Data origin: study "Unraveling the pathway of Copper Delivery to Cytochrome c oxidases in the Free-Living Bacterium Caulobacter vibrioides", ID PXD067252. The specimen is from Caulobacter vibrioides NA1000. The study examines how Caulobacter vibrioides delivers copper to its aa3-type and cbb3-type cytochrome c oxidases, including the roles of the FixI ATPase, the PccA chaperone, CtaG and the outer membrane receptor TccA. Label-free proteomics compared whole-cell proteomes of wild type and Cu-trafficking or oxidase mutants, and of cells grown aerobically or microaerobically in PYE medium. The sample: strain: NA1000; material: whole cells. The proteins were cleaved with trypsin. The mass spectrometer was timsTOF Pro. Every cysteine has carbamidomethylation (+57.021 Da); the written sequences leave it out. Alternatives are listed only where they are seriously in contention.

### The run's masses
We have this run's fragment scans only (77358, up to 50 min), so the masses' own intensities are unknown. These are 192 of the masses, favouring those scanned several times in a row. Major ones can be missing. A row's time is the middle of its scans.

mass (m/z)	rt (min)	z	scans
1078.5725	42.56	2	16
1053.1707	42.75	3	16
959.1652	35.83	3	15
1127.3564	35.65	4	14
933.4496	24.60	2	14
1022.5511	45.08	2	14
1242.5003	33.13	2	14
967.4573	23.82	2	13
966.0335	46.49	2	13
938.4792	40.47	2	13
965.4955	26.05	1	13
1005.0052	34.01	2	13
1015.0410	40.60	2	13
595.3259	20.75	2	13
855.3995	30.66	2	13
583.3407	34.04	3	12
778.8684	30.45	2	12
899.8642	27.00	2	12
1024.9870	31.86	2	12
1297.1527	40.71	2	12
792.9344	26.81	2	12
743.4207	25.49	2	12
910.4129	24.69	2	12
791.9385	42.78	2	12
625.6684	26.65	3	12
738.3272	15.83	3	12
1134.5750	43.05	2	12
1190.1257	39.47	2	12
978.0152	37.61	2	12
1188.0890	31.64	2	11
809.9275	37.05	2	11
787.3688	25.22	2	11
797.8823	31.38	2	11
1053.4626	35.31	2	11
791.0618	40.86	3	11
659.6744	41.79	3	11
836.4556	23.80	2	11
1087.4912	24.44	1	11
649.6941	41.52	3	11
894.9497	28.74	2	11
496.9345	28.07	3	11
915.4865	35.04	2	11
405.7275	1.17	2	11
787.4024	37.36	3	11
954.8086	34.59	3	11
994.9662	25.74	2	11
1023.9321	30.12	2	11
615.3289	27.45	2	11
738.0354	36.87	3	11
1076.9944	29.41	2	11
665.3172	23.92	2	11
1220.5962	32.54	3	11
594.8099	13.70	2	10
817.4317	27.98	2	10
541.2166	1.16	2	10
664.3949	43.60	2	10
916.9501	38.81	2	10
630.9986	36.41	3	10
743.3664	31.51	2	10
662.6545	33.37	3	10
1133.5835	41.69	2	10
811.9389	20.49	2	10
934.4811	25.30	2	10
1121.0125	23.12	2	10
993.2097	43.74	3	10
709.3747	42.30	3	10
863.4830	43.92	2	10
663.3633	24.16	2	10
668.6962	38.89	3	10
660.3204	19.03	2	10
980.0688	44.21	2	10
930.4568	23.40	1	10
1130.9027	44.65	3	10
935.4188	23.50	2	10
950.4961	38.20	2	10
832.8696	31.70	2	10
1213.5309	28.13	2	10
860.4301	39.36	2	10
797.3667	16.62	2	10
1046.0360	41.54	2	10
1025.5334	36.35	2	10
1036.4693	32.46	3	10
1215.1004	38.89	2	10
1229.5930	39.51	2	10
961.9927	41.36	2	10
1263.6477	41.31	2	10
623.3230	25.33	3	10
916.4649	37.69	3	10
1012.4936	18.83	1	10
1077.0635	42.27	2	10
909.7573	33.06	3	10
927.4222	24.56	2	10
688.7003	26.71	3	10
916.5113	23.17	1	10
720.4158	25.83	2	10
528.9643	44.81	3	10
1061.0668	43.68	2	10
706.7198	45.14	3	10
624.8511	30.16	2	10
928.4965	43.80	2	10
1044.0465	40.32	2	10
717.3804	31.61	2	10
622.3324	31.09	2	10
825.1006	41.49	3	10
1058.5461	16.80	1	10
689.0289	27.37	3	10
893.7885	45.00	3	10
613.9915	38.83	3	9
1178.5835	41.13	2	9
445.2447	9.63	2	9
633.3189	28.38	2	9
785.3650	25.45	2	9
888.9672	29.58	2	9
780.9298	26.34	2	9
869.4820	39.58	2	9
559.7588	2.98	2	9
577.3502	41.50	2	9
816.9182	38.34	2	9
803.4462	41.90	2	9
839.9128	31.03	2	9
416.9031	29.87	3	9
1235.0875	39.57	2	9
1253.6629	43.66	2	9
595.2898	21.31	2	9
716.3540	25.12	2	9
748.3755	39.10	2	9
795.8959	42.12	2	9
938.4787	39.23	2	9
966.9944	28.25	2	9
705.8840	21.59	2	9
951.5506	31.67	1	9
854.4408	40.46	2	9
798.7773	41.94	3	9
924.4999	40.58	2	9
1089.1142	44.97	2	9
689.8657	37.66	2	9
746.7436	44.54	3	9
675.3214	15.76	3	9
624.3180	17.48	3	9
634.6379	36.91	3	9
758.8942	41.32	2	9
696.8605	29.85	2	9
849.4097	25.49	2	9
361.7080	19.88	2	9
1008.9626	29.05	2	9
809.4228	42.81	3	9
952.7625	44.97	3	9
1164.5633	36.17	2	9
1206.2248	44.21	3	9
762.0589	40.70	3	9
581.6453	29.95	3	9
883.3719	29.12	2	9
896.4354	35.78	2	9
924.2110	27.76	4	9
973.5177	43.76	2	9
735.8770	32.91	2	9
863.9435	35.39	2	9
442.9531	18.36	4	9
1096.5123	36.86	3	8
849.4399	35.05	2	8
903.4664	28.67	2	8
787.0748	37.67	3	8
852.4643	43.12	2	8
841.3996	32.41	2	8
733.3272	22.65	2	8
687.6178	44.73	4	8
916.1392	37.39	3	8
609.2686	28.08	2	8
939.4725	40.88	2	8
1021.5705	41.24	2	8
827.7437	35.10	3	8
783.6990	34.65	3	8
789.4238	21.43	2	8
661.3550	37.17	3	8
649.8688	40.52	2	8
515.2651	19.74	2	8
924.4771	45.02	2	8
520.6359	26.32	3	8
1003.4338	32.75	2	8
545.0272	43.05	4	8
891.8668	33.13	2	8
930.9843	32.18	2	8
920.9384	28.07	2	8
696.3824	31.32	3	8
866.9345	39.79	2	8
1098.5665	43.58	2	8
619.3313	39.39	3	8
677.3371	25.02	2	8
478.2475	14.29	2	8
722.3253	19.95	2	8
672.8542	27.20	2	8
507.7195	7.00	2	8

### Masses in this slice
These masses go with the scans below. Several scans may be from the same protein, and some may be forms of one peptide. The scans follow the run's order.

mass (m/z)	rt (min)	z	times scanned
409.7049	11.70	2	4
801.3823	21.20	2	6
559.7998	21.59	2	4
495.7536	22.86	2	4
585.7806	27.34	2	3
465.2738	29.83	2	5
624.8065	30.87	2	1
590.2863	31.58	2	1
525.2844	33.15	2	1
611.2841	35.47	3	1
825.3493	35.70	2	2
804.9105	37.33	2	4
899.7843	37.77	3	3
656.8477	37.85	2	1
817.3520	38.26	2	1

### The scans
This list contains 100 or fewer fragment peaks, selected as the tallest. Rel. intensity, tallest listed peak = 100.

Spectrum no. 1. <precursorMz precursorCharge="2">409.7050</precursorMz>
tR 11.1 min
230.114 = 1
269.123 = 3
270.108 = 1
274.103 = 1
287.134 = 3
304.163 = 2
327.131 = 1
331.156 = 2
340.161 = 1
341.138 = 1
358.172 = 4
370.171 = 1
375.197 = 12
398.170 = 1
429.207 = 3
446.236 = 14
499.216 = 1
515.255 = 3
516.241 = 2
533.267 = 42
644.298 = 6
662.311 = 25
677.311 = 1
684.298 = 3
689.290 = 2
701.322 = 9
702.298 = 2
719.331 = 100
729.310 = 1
Fragment ions: 304.163 (y2), 375.197 (y3), 446.236 (y4), 533.267 (y5), 662.311 (y6), 719.331 (y7), 515.255 (b6), 644.298 (b7), 287.134 (y2-NH3), 358.172 (y3-NH3), 429.207 (y4-NH3), 516.241 (y5-NH3), 701.322 (y7-H2O), 702.298 (y7-NH3), 230.114 (internal SAA), 274.103 (internal GES)
Proposed peptide: VGESAAER
Confidence: 0.99
Alternative assignments: nothing close
From: Acyl-CoA dehydrogenase, short-chain specific (CCNA_01369, A0A0H3C7X5)

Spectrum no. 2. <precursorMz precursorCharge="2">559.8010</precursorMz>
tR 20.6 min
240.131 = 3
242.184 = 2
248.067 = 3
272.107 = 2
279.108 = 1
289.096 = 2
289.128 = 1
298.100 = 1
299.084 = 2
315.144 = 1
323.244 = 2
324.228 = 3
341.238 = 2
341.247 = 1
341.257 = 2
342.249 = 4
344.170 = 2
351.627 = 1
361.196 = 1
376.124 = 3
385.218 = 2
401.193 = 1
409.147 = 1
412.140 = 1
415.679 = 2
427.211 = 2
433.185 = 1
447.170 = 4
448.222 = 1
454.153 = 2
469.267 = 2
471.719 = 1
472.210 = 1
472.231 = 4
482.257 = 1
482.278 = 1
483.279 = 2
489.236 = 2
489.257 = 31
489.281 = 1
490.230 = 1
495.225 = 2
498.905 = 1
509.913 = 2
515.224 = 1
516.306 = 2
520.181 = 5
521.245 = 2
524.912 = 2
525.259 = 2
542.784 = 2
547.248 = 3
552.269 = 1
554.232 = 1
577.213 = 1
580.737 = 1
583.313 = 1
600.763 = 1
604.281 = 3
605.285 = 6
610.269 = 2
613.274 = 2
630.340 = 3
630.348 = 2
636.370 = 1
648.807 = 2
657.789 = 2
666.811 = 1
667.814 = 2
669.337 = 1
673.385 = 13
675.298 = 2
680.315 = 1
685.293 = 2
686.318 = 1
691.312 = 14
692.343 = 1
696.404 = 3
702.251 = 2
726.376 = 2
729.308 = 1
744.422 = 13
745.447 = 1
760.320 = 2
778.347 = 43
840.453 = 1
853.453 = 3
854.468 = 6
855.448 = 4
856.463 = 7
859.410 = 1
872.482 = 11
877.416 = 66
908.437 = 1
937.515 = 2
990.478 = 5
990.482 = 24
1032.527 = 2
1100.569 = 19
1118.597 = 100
Fragment ions: 361.196 (y2), 489.257 (y4), 604.281 (y5), 691.312 (y6), 778.347 (y7), 877.416 (y8), 990.482 (y9), 242.184 (b2), 341.257 (b3), 630.348 (b6), 344.170 (y2-NH3), 401.193 (y3-NH3), 472.231 (y4-NH3), 859.410 (y8-H2O), 323.244 (b3-H2O), 324.228 (b3-NH3), 1118.597 (precursor), 315.144 (internal AGW)
Proposed peptide: KIVSSDAGWR
Confidence: 0.99
Alternative assignments: nothing close
From: Acyl-CoA dehydrogenase, short-chain specific (CCNA_01369, A0A0H3C7X5)

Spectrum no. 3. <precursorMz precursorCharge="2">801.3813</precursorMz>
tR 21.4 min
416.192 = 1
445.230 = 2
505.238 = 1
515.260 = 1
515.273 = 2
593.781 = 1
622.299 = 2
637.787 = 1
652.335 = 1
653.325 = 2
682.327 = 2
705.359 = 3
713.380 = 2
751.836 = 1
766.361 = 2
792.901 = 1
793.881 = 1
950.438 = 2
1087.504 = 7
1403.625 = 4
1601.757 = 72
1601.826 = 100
Fragment ions: 705.359 (y7), 950.438 (y9), 1087.504 (y10), 593.781 (y11(2+)), 622.299 (y12(2+)), 1403.625 (y13), 751.836 (y14(2+)), 416.192 (b4), 515.260 (b5), 652.335 (b6), 766.361 (b7), 1601.757 (precursor)
Proposed peptide: VVCGVHNMSSVEAGR
Confidence: 0.90
Alternative assignments: nothing close
From: Acid phosphatase (CCNA_00363, A0A0H3C548)

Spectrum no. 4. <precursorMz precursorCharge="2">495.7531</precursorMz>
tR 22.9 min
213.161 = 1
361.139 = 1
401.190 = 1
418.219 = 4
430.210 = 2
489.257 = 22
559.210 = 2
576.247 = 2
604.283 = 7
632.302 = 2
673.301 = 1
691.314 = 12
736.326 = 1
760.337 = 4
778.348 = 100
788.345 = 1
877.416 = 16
Relative to scan 2, the neutral mass is about 128.10 Da lighter. The peaks in common include scan 2's y4, y5, y6, y7 and y8. Shifted by that mass: scan 2's b3 to 213.161 (b2 here).
Fragment ions: 418.219 (y3), 489.257 (y4), 604.283 (y5), 691.314 (y6), 778.348 (y7), 877.416 (y8), 213.161 (b2), 401.190 (y3-NH3), 673.301 (y6-H2O), 760.337 (y7-H2O), 430.210 (y8-H2O(2+))
Proposed peptide: IVSSDAGWR
Confidence: 0.99
Alternative assignments: nothing close
From: Acyl-CoA dehydrogenase, short-chain specific (CCNA_01369, A0A0H3C7X5)

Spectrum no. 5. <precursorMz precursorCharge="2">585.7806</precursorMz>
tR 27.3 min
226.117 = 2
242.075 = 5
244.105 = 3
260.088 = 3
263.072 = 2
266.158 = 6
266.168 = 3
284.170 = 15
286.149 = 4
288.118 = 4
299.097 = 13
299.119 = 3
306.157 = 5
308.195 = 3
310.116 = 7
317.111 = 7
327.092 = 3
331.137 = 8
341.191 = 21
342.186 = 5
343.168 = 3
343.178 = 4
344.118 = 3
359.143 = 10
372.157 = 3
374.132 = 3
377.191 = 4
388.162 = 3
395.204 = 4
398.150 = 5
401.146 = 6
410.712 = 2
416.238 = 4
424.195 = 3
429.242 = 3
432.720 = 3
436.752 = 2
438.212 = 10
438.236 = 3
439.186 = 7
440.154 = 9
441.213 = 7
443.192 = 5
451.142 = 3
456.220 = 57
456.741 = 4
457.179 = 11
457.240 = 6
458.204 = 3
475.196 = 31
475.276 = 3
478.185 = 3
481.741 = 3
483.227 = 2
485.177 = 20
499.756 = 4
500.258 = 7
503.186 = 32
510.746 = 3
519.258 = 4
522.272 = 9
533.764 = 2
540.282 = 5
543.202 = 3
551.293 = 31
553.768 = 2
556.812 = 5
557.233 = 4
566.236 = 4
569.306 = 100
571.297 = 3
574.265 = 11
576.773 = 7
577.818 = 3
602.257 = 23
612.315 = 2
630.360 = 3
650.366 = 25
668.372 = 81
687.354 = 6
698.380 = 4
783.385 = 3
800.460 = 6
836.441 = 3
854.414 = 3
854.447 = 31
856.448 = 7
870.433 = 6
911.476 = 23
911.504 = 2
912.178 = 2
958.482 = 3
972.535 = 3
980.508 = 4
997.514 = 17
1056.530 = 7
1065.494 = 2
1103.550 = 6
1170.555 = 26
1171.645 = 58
Fragment ions: 284.170 (y2), 341.191 (y3), 456.220 (y4), 569.306 (y5), 668.372 (y6), 854.447 (y7), 911.476 (y8), 499.756 (y9(2+)), 260.088 (b3), 317.111 (b4), 503.186 (b5), 602.257 (b6), 438.212 (y4-H2O), 439.186 (y4-NH3), 980.508 (y9-H2O), 519.258 (y10-H2O(2+)), 242.075 (b3-H2O), 299.097 (b4-H2O), 485.177 (b5-H2O), 475.196 (a5), 574.265 (a6), 576.773 (precursor-H2O(2+)), 1170.555 (precursor), 310.116 (internal N[Deamidated]GH), 331.137 (internal SGW), 343.178 (internal GWV), 388.162 (internal GSGW)
Proposed peptide: DGSGWVLN[Deamidated]GHK
Confidence: 0.99
Alternative assignments: nothing close
From: Acyl-CoA dehydrogenase, short-chain specific (CCNA_01369, A0A0H3C7X5)

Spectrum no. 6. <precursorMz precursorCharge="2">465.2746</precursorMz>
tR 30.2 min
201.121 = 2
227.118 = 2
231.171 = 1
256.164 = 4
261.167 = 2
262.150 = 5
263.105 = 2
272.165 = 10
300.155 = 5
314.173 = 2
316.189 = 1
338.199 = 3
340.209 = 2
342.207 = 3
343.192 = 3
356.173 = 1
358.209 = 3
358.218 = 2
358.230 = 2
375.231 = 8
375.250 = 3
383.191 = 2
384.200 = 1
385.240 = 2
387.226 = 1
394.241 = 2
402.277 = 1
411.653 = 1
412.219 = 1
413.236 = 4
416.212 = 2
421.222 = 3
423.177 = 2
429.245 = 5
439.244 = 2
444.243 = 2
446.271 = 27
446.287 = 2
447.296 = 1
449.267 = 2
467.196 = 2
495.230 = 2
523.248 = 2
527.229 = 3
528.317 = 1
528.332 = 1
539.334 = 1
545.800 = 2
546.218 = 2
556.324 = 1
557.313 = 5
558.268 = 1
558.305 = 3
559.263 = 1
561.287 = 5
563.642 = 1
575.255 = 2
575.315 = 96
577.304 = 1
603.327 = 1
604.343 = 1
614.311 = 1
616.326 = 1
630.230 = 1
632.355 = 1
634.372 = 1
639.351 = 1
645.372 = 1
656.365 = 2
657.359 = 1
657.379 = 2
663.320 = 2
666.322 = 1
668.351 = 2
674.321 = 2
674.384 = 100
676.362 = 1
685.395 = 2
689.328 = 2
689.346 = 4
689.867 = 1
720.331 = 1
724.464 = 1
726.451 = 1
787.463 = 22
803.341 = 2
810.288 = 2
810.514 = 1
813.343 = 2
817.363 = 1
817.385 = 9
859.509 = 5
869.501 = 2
Fragment ions: 262.150 (y2), 375.231 (y3), 446.271 (y4), 575.315 (y5), 674.384 (y6), 787.463 (y7), 394.241 (y7(2+)), 256.164 (b3), 358.209 (y3-NH3), 429.245 (y4-NH3), 557.313 (y5-H2O), 656.365 (y6-H2O), 657.359 (y6-NH3), 201.121 (internal LS), 300.155 (internal VEA), 314.173 (internal EAL), 413.236 (internal AIVE)
Proposed peptide: AAIVEALSR
Confidence: 0.99
Alternative assignments: nothing close
From: Feruloyl-CoA synthetase (CCNA_00395, A0A0H3C4G9)

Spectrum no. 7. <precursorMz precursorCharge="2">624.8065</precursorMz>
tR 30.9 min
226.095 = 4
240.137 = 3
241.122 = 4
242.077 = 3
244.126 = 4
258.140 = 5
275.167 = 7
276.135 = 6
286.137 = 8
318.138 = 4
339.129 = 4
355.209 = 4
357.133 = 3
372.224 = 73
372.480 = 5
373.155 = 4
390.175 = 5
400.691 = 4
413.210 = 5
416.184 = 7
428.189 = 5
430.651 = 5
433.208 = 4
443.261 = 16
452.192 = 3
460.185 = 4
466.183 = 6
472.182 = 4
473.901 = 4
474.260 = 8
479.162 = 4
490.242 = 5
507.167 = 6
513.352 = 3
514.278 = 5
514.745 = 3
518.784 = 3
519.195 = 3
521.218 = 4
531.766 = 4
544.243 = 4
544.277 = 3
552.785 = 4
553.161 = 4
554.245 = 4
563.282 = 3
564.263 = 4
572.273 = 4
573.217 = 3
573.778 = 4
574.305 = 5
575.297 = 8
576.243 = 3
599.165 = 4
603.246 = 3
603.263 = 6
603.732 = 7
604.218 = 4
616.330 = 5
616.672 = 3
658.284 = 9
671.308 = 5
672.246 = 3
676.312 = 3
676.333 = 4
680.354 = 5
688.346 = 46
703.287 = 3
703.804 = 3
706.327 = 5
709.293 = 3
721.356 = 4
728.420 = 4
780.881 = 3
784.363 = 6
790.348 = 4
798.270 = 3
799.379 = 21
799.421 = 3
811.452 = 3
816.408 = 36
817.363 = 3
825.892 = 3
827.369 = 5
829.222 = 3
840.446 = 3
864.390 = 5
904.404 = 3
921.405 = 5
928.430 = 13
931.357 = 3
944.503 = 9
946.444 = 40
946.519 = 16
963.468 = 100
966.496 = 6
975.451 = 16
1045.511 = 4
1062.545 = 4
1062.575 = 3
Fragment ions: 275.167 (y3), 372.224 (y4), 443.261 (y5), 574.305 (y6), 688.346 (y7), 816.408 (y8), 963.468 (y9), 1062.545 (y10), 531.766 (y10(2+)), 286.137 (b3), 433.208 (b4), 671.308 (y7-NH3), 799.379 (y8-NH3), 946.444 (y9-NH3), 1045.511 (y10-NH3), 544.243 (b5-NH3), 658.284 (b6-NH3), 258.140 (a3), 276.135 (internal FQ), 390.175 (internal FQN), 521.218 (internal FQNM)
Proposed peptide: DAVFQNMAPGAK
Confidence: 0.99
Alternative assignments: nothing close
From: YceI/cytochrome b561 periplasmic protein (CCNA_03502, A0A0H3CF39)

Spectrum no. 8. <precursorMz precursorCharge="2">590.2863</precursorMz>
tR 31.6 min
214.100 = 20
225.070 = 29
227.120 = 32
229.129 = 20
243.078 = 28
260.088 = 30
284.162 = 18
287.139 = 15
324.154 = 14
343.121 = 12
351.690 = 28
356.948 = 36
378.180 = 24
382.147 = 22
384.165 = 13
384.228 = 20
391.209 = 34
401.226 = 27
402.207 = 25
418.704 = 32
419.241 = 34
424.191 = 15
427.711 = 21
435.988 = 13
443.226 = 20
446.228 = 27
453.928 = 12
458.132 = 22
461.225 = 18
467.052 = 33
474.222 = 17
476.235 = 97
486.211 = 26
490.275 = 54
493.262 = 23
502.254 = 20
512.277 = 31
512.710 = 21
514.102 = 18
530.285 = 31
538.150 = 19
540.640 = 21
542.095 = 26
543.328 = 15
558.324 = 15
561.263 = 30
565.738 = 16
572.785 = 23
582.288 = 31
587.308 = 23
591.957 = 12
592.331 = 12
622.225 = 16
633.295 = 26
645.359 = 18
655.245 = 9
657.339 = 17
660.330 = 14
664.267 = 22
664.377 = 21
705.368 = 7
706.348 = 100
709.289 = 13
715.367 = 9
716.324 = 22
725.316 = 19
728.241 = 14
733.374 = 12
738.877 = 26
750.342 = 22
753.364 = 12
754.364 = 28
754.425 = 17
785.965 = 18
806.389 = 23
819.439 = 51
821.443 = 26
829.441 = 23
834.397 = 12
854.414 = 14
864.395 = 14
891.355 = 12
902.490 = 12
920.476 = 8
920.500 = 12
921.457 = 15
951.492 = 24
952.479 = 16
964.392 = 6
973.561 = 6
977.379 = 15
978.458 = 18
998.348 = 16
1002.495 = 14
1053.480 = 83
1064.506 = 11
Fragment ions: 419.241 (y3), 490.275 (y4), 706.348 (y6), 819.439 (y7), 920.476 (y8), 260.088 (b3), 474.222 (b5), 402.207 (y3-NH3), 902.490 (y8-H2O), 343.121 (b4-H2O), 446.228 (a5)
Proposed peptide: DGSTLDTAPFR
Confidence: 0.99
Alternative assignments: nothing close
From: Feruloyl-CoA synthetase (CCNA_00395, A0A0H3C4G9)

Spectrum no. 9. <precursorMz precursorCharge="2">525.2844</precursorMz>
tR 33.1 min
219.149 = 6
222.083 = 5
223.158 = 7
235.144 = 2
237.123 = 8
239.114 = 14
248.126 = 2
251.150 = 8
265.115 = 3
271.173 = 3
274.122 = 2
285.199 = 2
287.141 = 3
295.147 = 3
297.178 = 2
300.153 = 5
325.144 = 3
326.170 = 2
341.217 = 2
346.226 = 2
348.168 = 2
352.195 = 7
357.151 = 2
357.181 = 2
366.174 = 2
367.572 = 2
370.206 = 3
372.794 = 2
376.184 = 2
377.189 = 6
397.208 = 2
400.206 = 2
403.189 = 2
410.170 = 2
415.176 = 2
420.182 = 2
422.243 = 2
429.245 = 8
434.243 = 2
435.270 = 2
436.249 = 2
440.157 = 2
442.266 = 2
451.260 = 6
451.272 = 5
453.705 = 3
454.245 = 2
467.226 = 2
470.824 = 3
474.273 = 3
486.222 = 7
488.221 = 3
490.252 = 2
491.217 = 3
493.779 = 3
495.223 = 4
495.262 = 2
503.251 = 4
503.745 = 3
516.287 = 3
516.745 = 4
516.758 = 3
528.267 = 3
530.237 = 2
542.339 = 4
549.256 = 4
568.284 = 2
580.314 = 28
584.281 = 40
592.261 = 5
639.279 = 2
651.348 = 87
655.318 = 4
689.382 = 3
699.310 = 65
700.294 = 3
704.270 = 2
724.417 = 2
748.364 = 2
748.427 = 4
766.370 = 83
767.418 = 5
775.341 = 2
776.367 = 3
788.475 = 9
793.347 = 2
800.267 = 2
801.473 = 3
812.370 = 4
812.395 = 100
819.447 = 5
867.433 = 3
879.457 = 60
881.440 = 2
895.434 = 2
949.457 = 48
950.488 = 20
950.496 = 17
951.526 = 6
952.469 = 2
Fragment ions: 451.272 (y3), 580.314 (y4), 651.348 (y5), 766.370 (y6), 879.457 (y7), 950.496 (y8), 271.173 (y2-NH3), 434.243 (y3-NH3), 748.364 (y6-H2O), 516.287 (precursor-H2O(2+))
Proposed peptide: VALDAEYLR
Confidence: 0.99
Alternative assignments: nothing close
From: Undecaprenyl-phosphate beta-N-acetyl-D-fucosaminephosphotransferase (CCNA_01553, A0A0H3C8D9)
Looks chimeric with: THLDFFDR (2+, m/z 525.75): 239.114 (b2), 467.226 (b4), 584.281 (y4), 699.310 (y5), 812.395 (y6), 949.457 (y7)

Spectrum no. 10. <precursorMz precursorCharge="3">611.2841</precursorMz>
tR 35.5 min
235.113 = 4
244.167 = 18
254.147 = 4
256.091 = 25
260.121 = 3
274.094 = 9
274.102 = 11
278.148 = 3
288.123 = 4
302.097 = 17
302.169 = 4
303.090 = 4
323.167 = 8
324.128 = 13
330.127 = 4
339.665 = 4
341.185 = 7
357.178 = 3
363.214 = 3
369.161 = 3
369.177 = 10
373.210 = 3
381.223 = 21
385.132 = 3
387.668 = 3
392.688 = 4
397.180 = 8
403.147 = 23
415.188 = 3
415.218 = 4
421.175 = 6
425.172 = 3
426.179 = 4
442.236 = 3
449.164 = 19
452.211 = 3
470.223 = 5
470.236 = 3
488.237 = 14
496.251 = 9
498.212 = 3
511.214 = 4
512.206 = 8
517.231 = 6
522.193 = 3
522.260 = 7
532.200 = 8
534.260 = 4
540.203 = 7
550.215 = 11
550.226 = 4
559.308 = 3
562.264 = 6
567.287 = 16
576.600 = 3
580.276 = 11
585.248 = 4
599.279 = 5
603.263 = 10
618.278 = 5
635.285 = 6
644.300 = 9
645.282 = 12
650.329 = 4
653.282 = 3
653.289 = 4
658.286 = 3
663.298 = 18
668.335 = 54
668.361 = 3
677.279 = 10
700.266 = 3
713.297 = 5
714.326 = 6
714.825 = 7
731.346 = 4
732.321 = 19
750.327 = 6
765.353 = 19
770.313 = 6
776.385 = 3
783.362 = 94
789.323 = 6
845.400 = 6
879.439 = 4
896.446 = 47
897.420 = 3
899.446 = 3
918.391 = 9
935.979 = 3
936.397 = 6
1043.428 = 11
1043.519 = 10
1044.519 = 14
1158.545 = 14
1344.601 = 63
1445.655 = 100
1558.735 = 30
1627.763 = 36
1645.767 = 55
Fragment ions: 244.167 (y2), 381.223 (y3), 496.251 (y4), 567.287 (y5), 668.335 (y6), 783.362 (y7), 896.446 (y8), 1043.519 (y9), 522.260 (y9(2+)), 1158.545 (y10), 644.300 (y11(2+)), 1344.601 (y12), 1445.655 (y13), 1558.735 (y14), 1645.767 (y15), 274.102 (b3), 488.237 (b5), 789.323 (b8), 936.397 (b9), 363.214 (y3-H2O), 650.329 (y6-H2O), 765.353 (y7-H2O), 635.285 (y11-H2O(2+)), 714.326 (y13-H2O(2+)), 714.825 (y13-NH3(2+)), 1627.763 (y15-H2O), 256.091 (b3-H2O), 369.177 (b4-H2O), 470.223 (b5-H2O), 918.391 (b9-H2O), 302.097 (internal GED), 302.169 (internal SLT), 324.128 (internal ADH), 373.210 (internal ASLT), 403.147 (internal TGED), 449.164 (internal GEDF)
Proposed peptide: DASLTGEDFLDTADHPK
Confidence: 0.99
Alternative assignments: nothing close
From: YceI/cytochrome b561 periplasmic protein (CCNA_03502, A0A0H3CF39)

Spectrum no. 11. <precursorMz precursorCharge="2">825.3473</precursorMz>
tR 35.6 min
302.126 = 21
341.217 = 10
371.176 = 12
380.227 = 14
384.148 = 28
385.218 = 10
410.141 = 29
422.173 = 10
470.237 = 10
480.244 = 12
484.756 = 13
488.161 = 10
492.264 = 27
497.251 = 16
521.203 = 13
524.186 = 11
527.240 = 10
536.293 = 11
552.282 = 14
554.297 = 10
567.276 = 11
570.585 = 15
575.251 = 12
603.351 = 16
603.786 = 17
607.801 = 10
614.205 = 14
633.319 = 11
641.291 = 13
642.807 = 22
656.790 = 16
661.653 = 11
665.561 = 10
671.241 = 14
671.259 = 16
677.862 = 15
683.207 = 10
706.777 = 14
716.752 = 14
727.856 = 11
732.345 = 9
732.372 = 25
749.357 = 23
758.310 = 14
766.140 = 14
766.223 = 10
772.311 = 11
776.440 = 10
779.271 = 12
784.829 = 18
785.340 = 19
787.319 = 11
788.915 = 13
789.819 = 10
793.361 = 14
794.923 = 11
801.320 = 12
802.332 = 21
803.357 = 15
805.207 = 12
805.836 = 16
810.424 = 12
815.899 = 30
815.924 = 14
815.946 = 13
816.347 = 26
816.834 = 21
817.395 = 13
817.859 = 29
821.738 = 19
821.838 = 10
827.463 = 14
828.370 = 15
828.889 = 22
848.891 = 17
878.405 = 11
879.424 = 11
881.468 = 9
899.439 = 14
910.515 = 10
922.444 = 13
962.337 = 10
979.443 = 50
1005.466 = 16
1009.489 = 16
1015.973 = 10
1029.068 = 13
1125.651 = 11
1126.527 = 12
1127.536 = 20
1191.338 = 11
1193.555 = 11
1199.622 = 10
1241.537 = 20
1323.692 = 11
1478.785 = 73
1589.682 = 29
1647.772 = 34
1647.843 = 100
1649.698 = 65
Fragment ions: 492.264 (y4), 749.357 (y6), 878.405 (y7), 979.443 (y8), 1126.527 (y9), 410.141 (b3), 524.186 (b4), 671.241 (b5), 772.311 (b6), 732.345 (y6-NH3), 793.361 (precursor-CH4SO(2+)), 816.347 (precursor-H2O(2+)), 816.834 (precursor-NH3(2+)), 1649.698 (precursor)
Proposed peptide: M[Oxidation]DFNFTEEQSMVR
Confidence: 0.90
Alternative assignments: nothing close
From: Acyl-CoA dehydrogenase, short-chain specific (CCNA_01369, A0A0H3C7X5)

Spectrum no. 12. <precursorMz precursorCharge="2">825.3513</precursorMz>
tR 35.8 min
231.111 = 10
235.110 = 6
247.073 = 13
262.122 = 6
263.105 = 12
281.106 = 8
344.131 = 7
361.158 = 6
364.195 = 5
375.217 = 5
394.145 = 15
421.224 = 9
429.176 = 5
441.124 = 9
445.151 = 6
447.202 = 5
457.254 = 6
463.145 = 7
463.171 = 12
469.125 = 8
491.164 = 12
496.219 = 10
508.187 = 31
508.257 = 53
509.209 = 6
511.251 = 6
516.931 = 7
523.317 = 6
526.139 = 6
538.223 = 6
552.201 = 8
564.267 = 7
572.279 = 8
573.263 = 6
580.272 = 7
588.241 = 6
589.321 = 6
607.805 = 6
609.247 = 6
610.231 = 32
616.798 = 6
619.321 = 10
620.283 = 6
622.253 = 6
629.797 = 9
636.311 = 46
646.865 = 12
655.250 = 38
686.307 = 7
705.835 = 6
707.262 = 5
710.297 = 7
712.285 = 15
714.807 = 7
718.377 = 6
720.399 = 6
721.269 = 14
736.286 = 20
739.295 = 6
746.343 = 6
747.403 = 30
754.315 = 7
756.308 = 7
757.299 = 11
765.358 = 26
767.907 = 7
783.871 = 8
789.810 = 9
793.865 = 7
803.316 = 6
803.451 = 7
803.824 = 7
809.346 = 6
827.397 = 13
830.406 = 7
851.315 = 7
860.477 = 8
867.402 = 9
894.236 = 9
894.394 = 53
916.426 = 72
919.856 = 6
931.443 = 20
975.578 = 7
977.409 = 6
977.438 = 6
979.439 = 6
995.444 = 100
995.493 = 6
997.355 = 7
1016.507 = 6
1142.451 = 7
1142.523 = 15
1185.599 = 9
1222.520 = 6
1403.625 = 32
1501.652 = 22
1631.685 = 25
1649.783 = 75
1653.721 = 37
Fragment ions: 421.224 (y3), 508.257 (y4), 636.311 (y5), 765.358 (y6), 894.394 (y7), 995.444 (y8), 1142.523 (y9), 1403.625 (y11), 247.073 (b2), 394.145 (b3), 508.187 (b4), 655.250 (b5), 756.308 (b6), 1142.451 (b9), 830.406 (y7-CH4SO), 931.443 (y8-CH4SO), 977.438 (y8-H2O), 1501.652 (y12-NH3), 491.164 (b4-NH3), 997.355 (b8-NH3)
Proposed peptide: MDFNFTEEQSM[Oxidation]VR
Confidence: 0.99
Alternative assignments: nothing close
From: Acyl-CoA dehydrogenase, short-chain specific (CCNA_01369, A0A0H3C7X5)

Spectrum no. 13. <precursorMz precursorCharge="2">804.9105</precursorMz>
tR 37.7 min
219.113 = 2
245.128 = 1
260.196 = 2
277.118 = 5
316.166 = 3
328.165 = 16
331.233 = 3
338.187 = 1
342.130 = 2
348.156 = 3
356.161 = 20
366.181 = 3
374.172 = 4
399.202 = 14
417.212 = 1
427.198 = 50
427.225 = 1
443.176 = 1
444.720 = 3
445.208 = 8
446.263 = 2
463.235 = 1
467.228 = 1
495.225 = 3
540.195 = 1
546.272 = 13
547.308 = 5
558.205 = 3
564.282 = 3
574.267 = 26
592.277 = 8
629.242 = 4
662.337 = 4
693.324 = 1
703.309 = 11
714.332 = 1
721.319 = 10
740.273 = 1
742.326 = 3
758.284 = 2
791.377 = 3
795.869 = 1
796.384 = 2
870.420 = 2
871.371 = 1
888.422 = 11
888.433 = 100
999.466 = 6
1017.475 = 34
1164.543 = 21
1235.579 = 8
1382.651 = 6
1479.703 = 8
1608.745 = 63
Fragment ions: -
Proposed peptide: unassigned
Part of the spectrum fits: EPFAFEPEDTDAIK (2+, m/z 804.88): 260.196 (y2), 331.233 (y3), 374.172 (b3), 445.208 (b4), 446.263 (y4), 547.308 (y5), 592.277 (b5), 662.337 (y6), 721.319 (b6), 791.377 (y7), 888.433 (y8), 1017.475 (y9), 1164.543 (y10), 1235.579 (y11), 1382.651 (y12), 1479.703 (y13)

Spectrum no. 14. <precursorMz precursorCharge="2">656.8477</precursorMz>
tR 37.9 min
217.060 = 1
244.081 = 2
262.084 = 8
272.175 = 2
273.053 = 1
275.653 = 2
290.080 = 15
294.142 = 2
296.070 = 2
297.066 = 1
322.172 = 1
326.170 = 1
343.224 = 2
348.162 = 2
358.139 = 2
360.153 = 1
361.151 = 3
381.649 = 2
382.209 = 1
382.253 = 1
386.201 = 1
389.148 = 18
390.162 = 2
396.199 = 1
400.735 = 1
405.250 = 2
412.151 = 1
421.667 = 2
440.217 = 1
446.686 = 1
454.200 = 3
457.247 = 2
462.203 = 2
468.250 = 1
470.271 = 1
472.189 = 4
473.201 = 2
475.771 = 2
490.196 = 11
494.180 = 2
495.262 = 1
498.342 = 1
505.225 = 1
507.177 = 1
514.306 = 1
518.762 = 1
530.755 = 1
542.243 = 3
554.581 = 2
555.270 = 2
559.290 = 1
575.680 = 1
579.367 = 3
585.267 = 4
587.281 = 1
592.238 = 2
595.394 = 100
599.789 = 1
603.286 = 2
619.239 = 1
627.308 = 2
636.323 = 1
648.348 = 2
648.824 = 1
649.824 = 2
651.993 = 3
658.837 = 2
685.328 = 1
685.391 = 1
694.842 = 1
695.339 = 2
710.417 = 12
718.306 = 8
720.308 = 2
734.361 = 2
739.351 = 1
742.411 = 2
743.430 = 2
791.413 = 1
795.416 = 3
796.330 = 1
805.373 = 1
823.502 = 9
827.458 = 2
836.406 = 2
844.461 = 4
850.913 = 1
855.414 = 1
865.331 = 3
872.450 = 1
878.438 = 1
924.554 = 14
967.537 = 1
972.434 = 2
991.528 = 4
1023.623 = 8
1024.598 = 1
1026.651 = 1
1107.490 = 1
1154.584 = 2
Fragment ions: 498.342 (y4), 595.394 (y5), 710.417 (y6), 823.502 (y7), 924.554 (y8), 1023.623 (y9), 290.080 (b2), 389.148 (b3), 490.196 (b4), 603.286 (b5), 718.306 (b6), 472.189 (b4-H2O), 585.267 (b5-H2O), 262.084 (a2), 361.151 (a3), 462.203 (a4), 326.170 (internal LDP)
Proposed peptide: CEVTLDPPIIR
Confidence: 0.99
Alternative assignments: nothing close
From: Conserved hypothetical cytosolic protein (CCNA_02249, A0A0H3C9C8)

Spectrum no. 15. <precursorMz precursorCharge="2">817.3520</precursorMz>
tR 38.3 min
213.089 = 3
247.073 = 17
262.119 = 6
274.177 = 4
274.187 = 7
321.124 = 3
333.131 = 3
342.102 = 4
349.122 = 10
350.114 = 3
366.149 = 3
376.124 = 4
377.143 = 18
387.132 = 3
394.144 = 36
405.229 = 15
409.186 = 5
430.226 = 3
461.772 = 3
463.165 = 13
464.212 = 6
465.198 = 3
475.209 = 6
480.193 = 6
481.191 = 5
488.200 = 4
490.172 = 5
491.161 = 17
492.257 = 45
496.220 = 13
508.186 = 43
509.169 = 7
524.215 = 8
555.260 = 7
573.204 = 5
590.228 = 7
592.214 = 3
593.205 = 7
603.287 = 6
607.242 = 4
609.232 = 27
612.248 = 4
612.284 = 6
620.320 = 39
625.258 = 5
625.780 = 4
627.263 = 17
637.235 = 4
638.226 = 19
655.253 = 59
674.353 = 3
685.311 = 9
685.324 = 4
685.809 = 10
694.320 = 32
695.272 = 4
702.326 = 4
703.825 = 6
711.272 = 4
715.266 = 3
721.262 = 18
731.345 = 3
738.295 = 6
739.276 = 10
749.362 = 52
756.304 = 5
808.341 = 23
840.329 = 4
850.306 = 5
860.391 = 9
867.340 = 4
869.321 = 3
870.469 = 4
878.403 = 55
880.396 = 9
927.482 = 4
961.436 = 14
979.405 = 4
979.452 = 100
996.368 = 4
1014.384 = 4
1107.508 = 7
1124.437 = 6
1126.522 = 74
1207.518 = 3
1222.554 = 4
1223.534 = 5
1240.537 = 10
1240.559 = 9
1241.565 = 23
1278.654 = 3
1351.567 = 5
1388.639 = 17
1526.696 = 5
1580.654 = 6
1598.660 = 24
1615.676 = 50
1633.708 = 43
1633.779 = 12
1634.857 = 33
Against scan 11, the neutral mass is about 15.99 Da lighter. Recurring here: that scan's y4, y6, y7, y8 and y9. Moved by the same mass: scan 11's b3 to 394.144, b4 to 508.186, b5 to 655.253, b6 to 756.304.
Fragment ions: 274.187 (y2), 405.229 (y3), 492.257 (y4), 620.320 (y5), 749.362 (y6), 878.403 (y7), 979.452 (y8), 1126.522 (y9), 1240.559 (y10), 694.320 (y11(2+)), 247.073 (b2), 394.144 (b3), 508.186 (b4), 655.253 (b5), 756.304 (b6), 1014.384 (b8), 603.287 (y5-NH3), 731.345 (y6-H2O), 860.391 (y7-H2O), 961.436 (y8-H2O), 1222.554 (y10-H2O), 1223.534 (y10-NH3), 685.311 (y11-H2O(2+)), 685.809 (y11-NH3(2+)), 490.172 (b4-H2O), 491.161 (b4-NH3), 637.235 (b5-H2O), 638.226 (b5-NH3), 738.295 (b6-H2O), 739.276 (b6-NH3), 867.340 (b7-H2O), 996.368 (b8-H2O), 1124.437 (b9-H2O), 366.149 (a3), 480.193 (a4), 627.263 (a5), 808.341 (precursor-H2O(2+)), 1633.708 (precursor), 262.119 (internal FN), 377.143 (internal DFN), 409.186 (internal FNF), 488.200 (internal TEEQ), 524.215 (internal DFNF)
Proposed peptide: MDFNFTEEQSMVR
Confidence: 0.98
Alternative assignments: nothing close
From: Acyl-CoA dehydrogenase, short-chain specific (CCNA_01369, A0A0H3C7X5)

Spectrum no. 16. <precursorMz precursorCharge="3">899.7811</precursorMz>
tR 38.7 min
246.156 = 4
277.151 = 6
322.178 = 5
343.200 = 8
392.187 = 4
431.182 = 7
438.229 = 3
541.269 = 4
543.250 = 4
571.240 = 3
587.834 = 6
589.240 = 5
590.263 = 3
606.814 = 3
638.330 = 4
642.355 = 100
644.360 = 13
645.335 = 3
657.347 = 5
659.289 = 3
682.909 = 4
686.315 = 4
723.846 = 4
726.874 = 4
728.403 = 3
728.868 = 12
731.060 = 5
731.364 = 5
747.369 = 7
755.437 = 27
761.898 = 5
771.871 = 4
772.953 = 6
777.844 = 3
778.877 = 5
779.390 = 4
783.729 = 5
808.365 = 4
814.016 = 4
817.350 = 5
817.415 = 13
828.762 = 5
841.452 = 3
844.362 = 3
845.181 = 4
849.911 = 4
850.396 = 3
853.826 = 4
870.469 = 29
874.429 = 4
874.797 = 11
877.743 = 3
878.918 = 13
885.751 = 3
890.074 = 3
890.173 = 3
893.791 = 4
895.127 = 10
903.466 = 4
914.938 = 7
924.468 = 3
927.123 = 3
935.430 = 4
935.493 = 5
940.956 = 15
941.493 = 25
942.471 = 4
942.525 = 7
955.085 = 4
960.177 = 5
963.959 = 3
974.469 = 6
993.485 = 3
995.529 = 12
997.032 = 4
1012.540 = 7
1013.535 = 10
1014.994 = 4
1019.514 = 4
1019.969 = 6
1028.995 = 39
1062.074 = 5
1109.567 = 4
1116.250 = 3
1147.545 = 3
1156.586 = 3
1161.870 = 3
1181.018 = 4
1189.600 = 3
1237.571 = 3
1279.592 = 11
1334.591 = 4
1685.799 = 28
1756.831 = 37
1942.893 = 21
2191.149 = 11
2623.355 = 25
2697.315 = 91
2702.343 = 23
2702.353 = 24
Fragment ions: 246.156 (y2), 642.355 (y6), 755.437 (y7), 870.469 (y8), 941.493 (y9), 1012.540 (y10), 940.956 (y18(2+)), 277.151 (b2), 817.415 (b7), 778.877 (b14(2+)), 1685.799 (b15), 1756.831 (b16), 878.918 (b16(2+)), 1942.893 (b18), 924.468 (y9-NH3), 995.529 (y10-NH3), 1019.969 (b19-NH3(2+)), 893.791 (precursor-H2O(3+)), 2697.315 (precursor)
Proposed peptide: YLKPEDAPPDLTDTEAADLPADLAR
Confidence: 0.90
Alternative assignments: nothing close
From: Conserved hypothetical cytosolic protein (CCNA_02249, A0A0H3C9C8)

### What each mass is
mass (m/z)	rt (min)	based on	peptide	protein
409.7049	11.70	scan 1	VGESAAER	Acyl-CoA dehydrogenase, short-chain specific (A0A0H3C7X5)
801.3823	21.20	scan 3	VVCGVHNMSSVEAGR	Acid phosphatase (A0A0H3C548)
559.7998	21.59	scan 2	KIVSSDAGWR	Acyl-CoA dehydrogenase, short-chain specific (A0A0H3C7X5)
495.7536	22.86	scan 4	IVSSDAGWR	Acyl-CoA dehydrogenase, short-chain specific (A0A0H3C7X5)
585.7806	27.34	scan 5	DGSGWVLN[Deamidated]GHK	Acyl-CoA dehydrogenase, short-chain specific (A0A0H3C7X5)
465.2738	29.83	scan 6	AAIVEALSR	Feruloyl-CoA synthetase (A0A0H3C4G9)
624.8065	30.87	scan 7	DAVFQNMAPGAK	YceI/cytochrome b561 periplasmic protein (A0A0H3CF39)
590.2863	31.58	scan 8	DGSTLDTAPFR	Feruloyl-CoA synthetase (A0A0H3C4G9)
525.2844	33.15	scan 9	VALDAEYLR	Undecaprenyl-phosphate beta-N-acetyl-D-fucosaminephosphotransferase (A0A0H3C8D9)
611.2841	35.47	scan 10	DASLTGEDFLDTADHPK	YceI/cytochrome b561 periplasmic protein (A0A0H3CF39)
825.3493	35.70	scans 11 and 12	MDFNFTEEQSM[Oxidation]VR	Acyl-CoA dehydrogenase, short-chain specific (A0A0H3C7X5)
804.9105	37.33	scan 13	unlabelled	-
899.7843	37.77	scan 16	YLKPEDAPPDLTDTEAADLPADLAR	Conserved hypothetical cytosolic protein (A0A0H3C9C8)
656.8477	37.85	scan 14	CEVTLDPPIIR	Conserved hypothetical cytosolic protein (A0A0H3C9C8)
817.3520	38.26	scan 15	MDFNFTEEQSMVR	Acyl-CoA dehydrogenase, short-chain specific (A0A0H3C7X5)

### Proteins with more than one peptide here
- Scans 1, 2, 4, 5, 11, 12 and 15: 5 peptides of Acyl-CoA dehydrogenase, short-chain specific (CCNA_01369, A0A0H3C7X5). These scans cover residues 1-13, 31-40, 144-154 and 302-309 of its 379 residues.
- Scans 6 and 8: 2 peptides of Feruloyl-CoA synthetase (CCNA_00395, A0A0H3C4G9). These scans cover residues 2-12 and 525-533 of its 596 residues.
- Scans 7 and 10: 2 peptides of YceI/cytochrome b561 periplasmic protein (CCNA_03502, A0A0H3CF39). These scans cover residues 178-189 and 326-342 of its 427 residues.
- Scans 14 and 16: 2 peptides of Conserved hypothetical cytosolic protein (CCNA_02249, A0A0H3C9C8). These scans cover residues 76-86 and 100-124 of its 132 residues.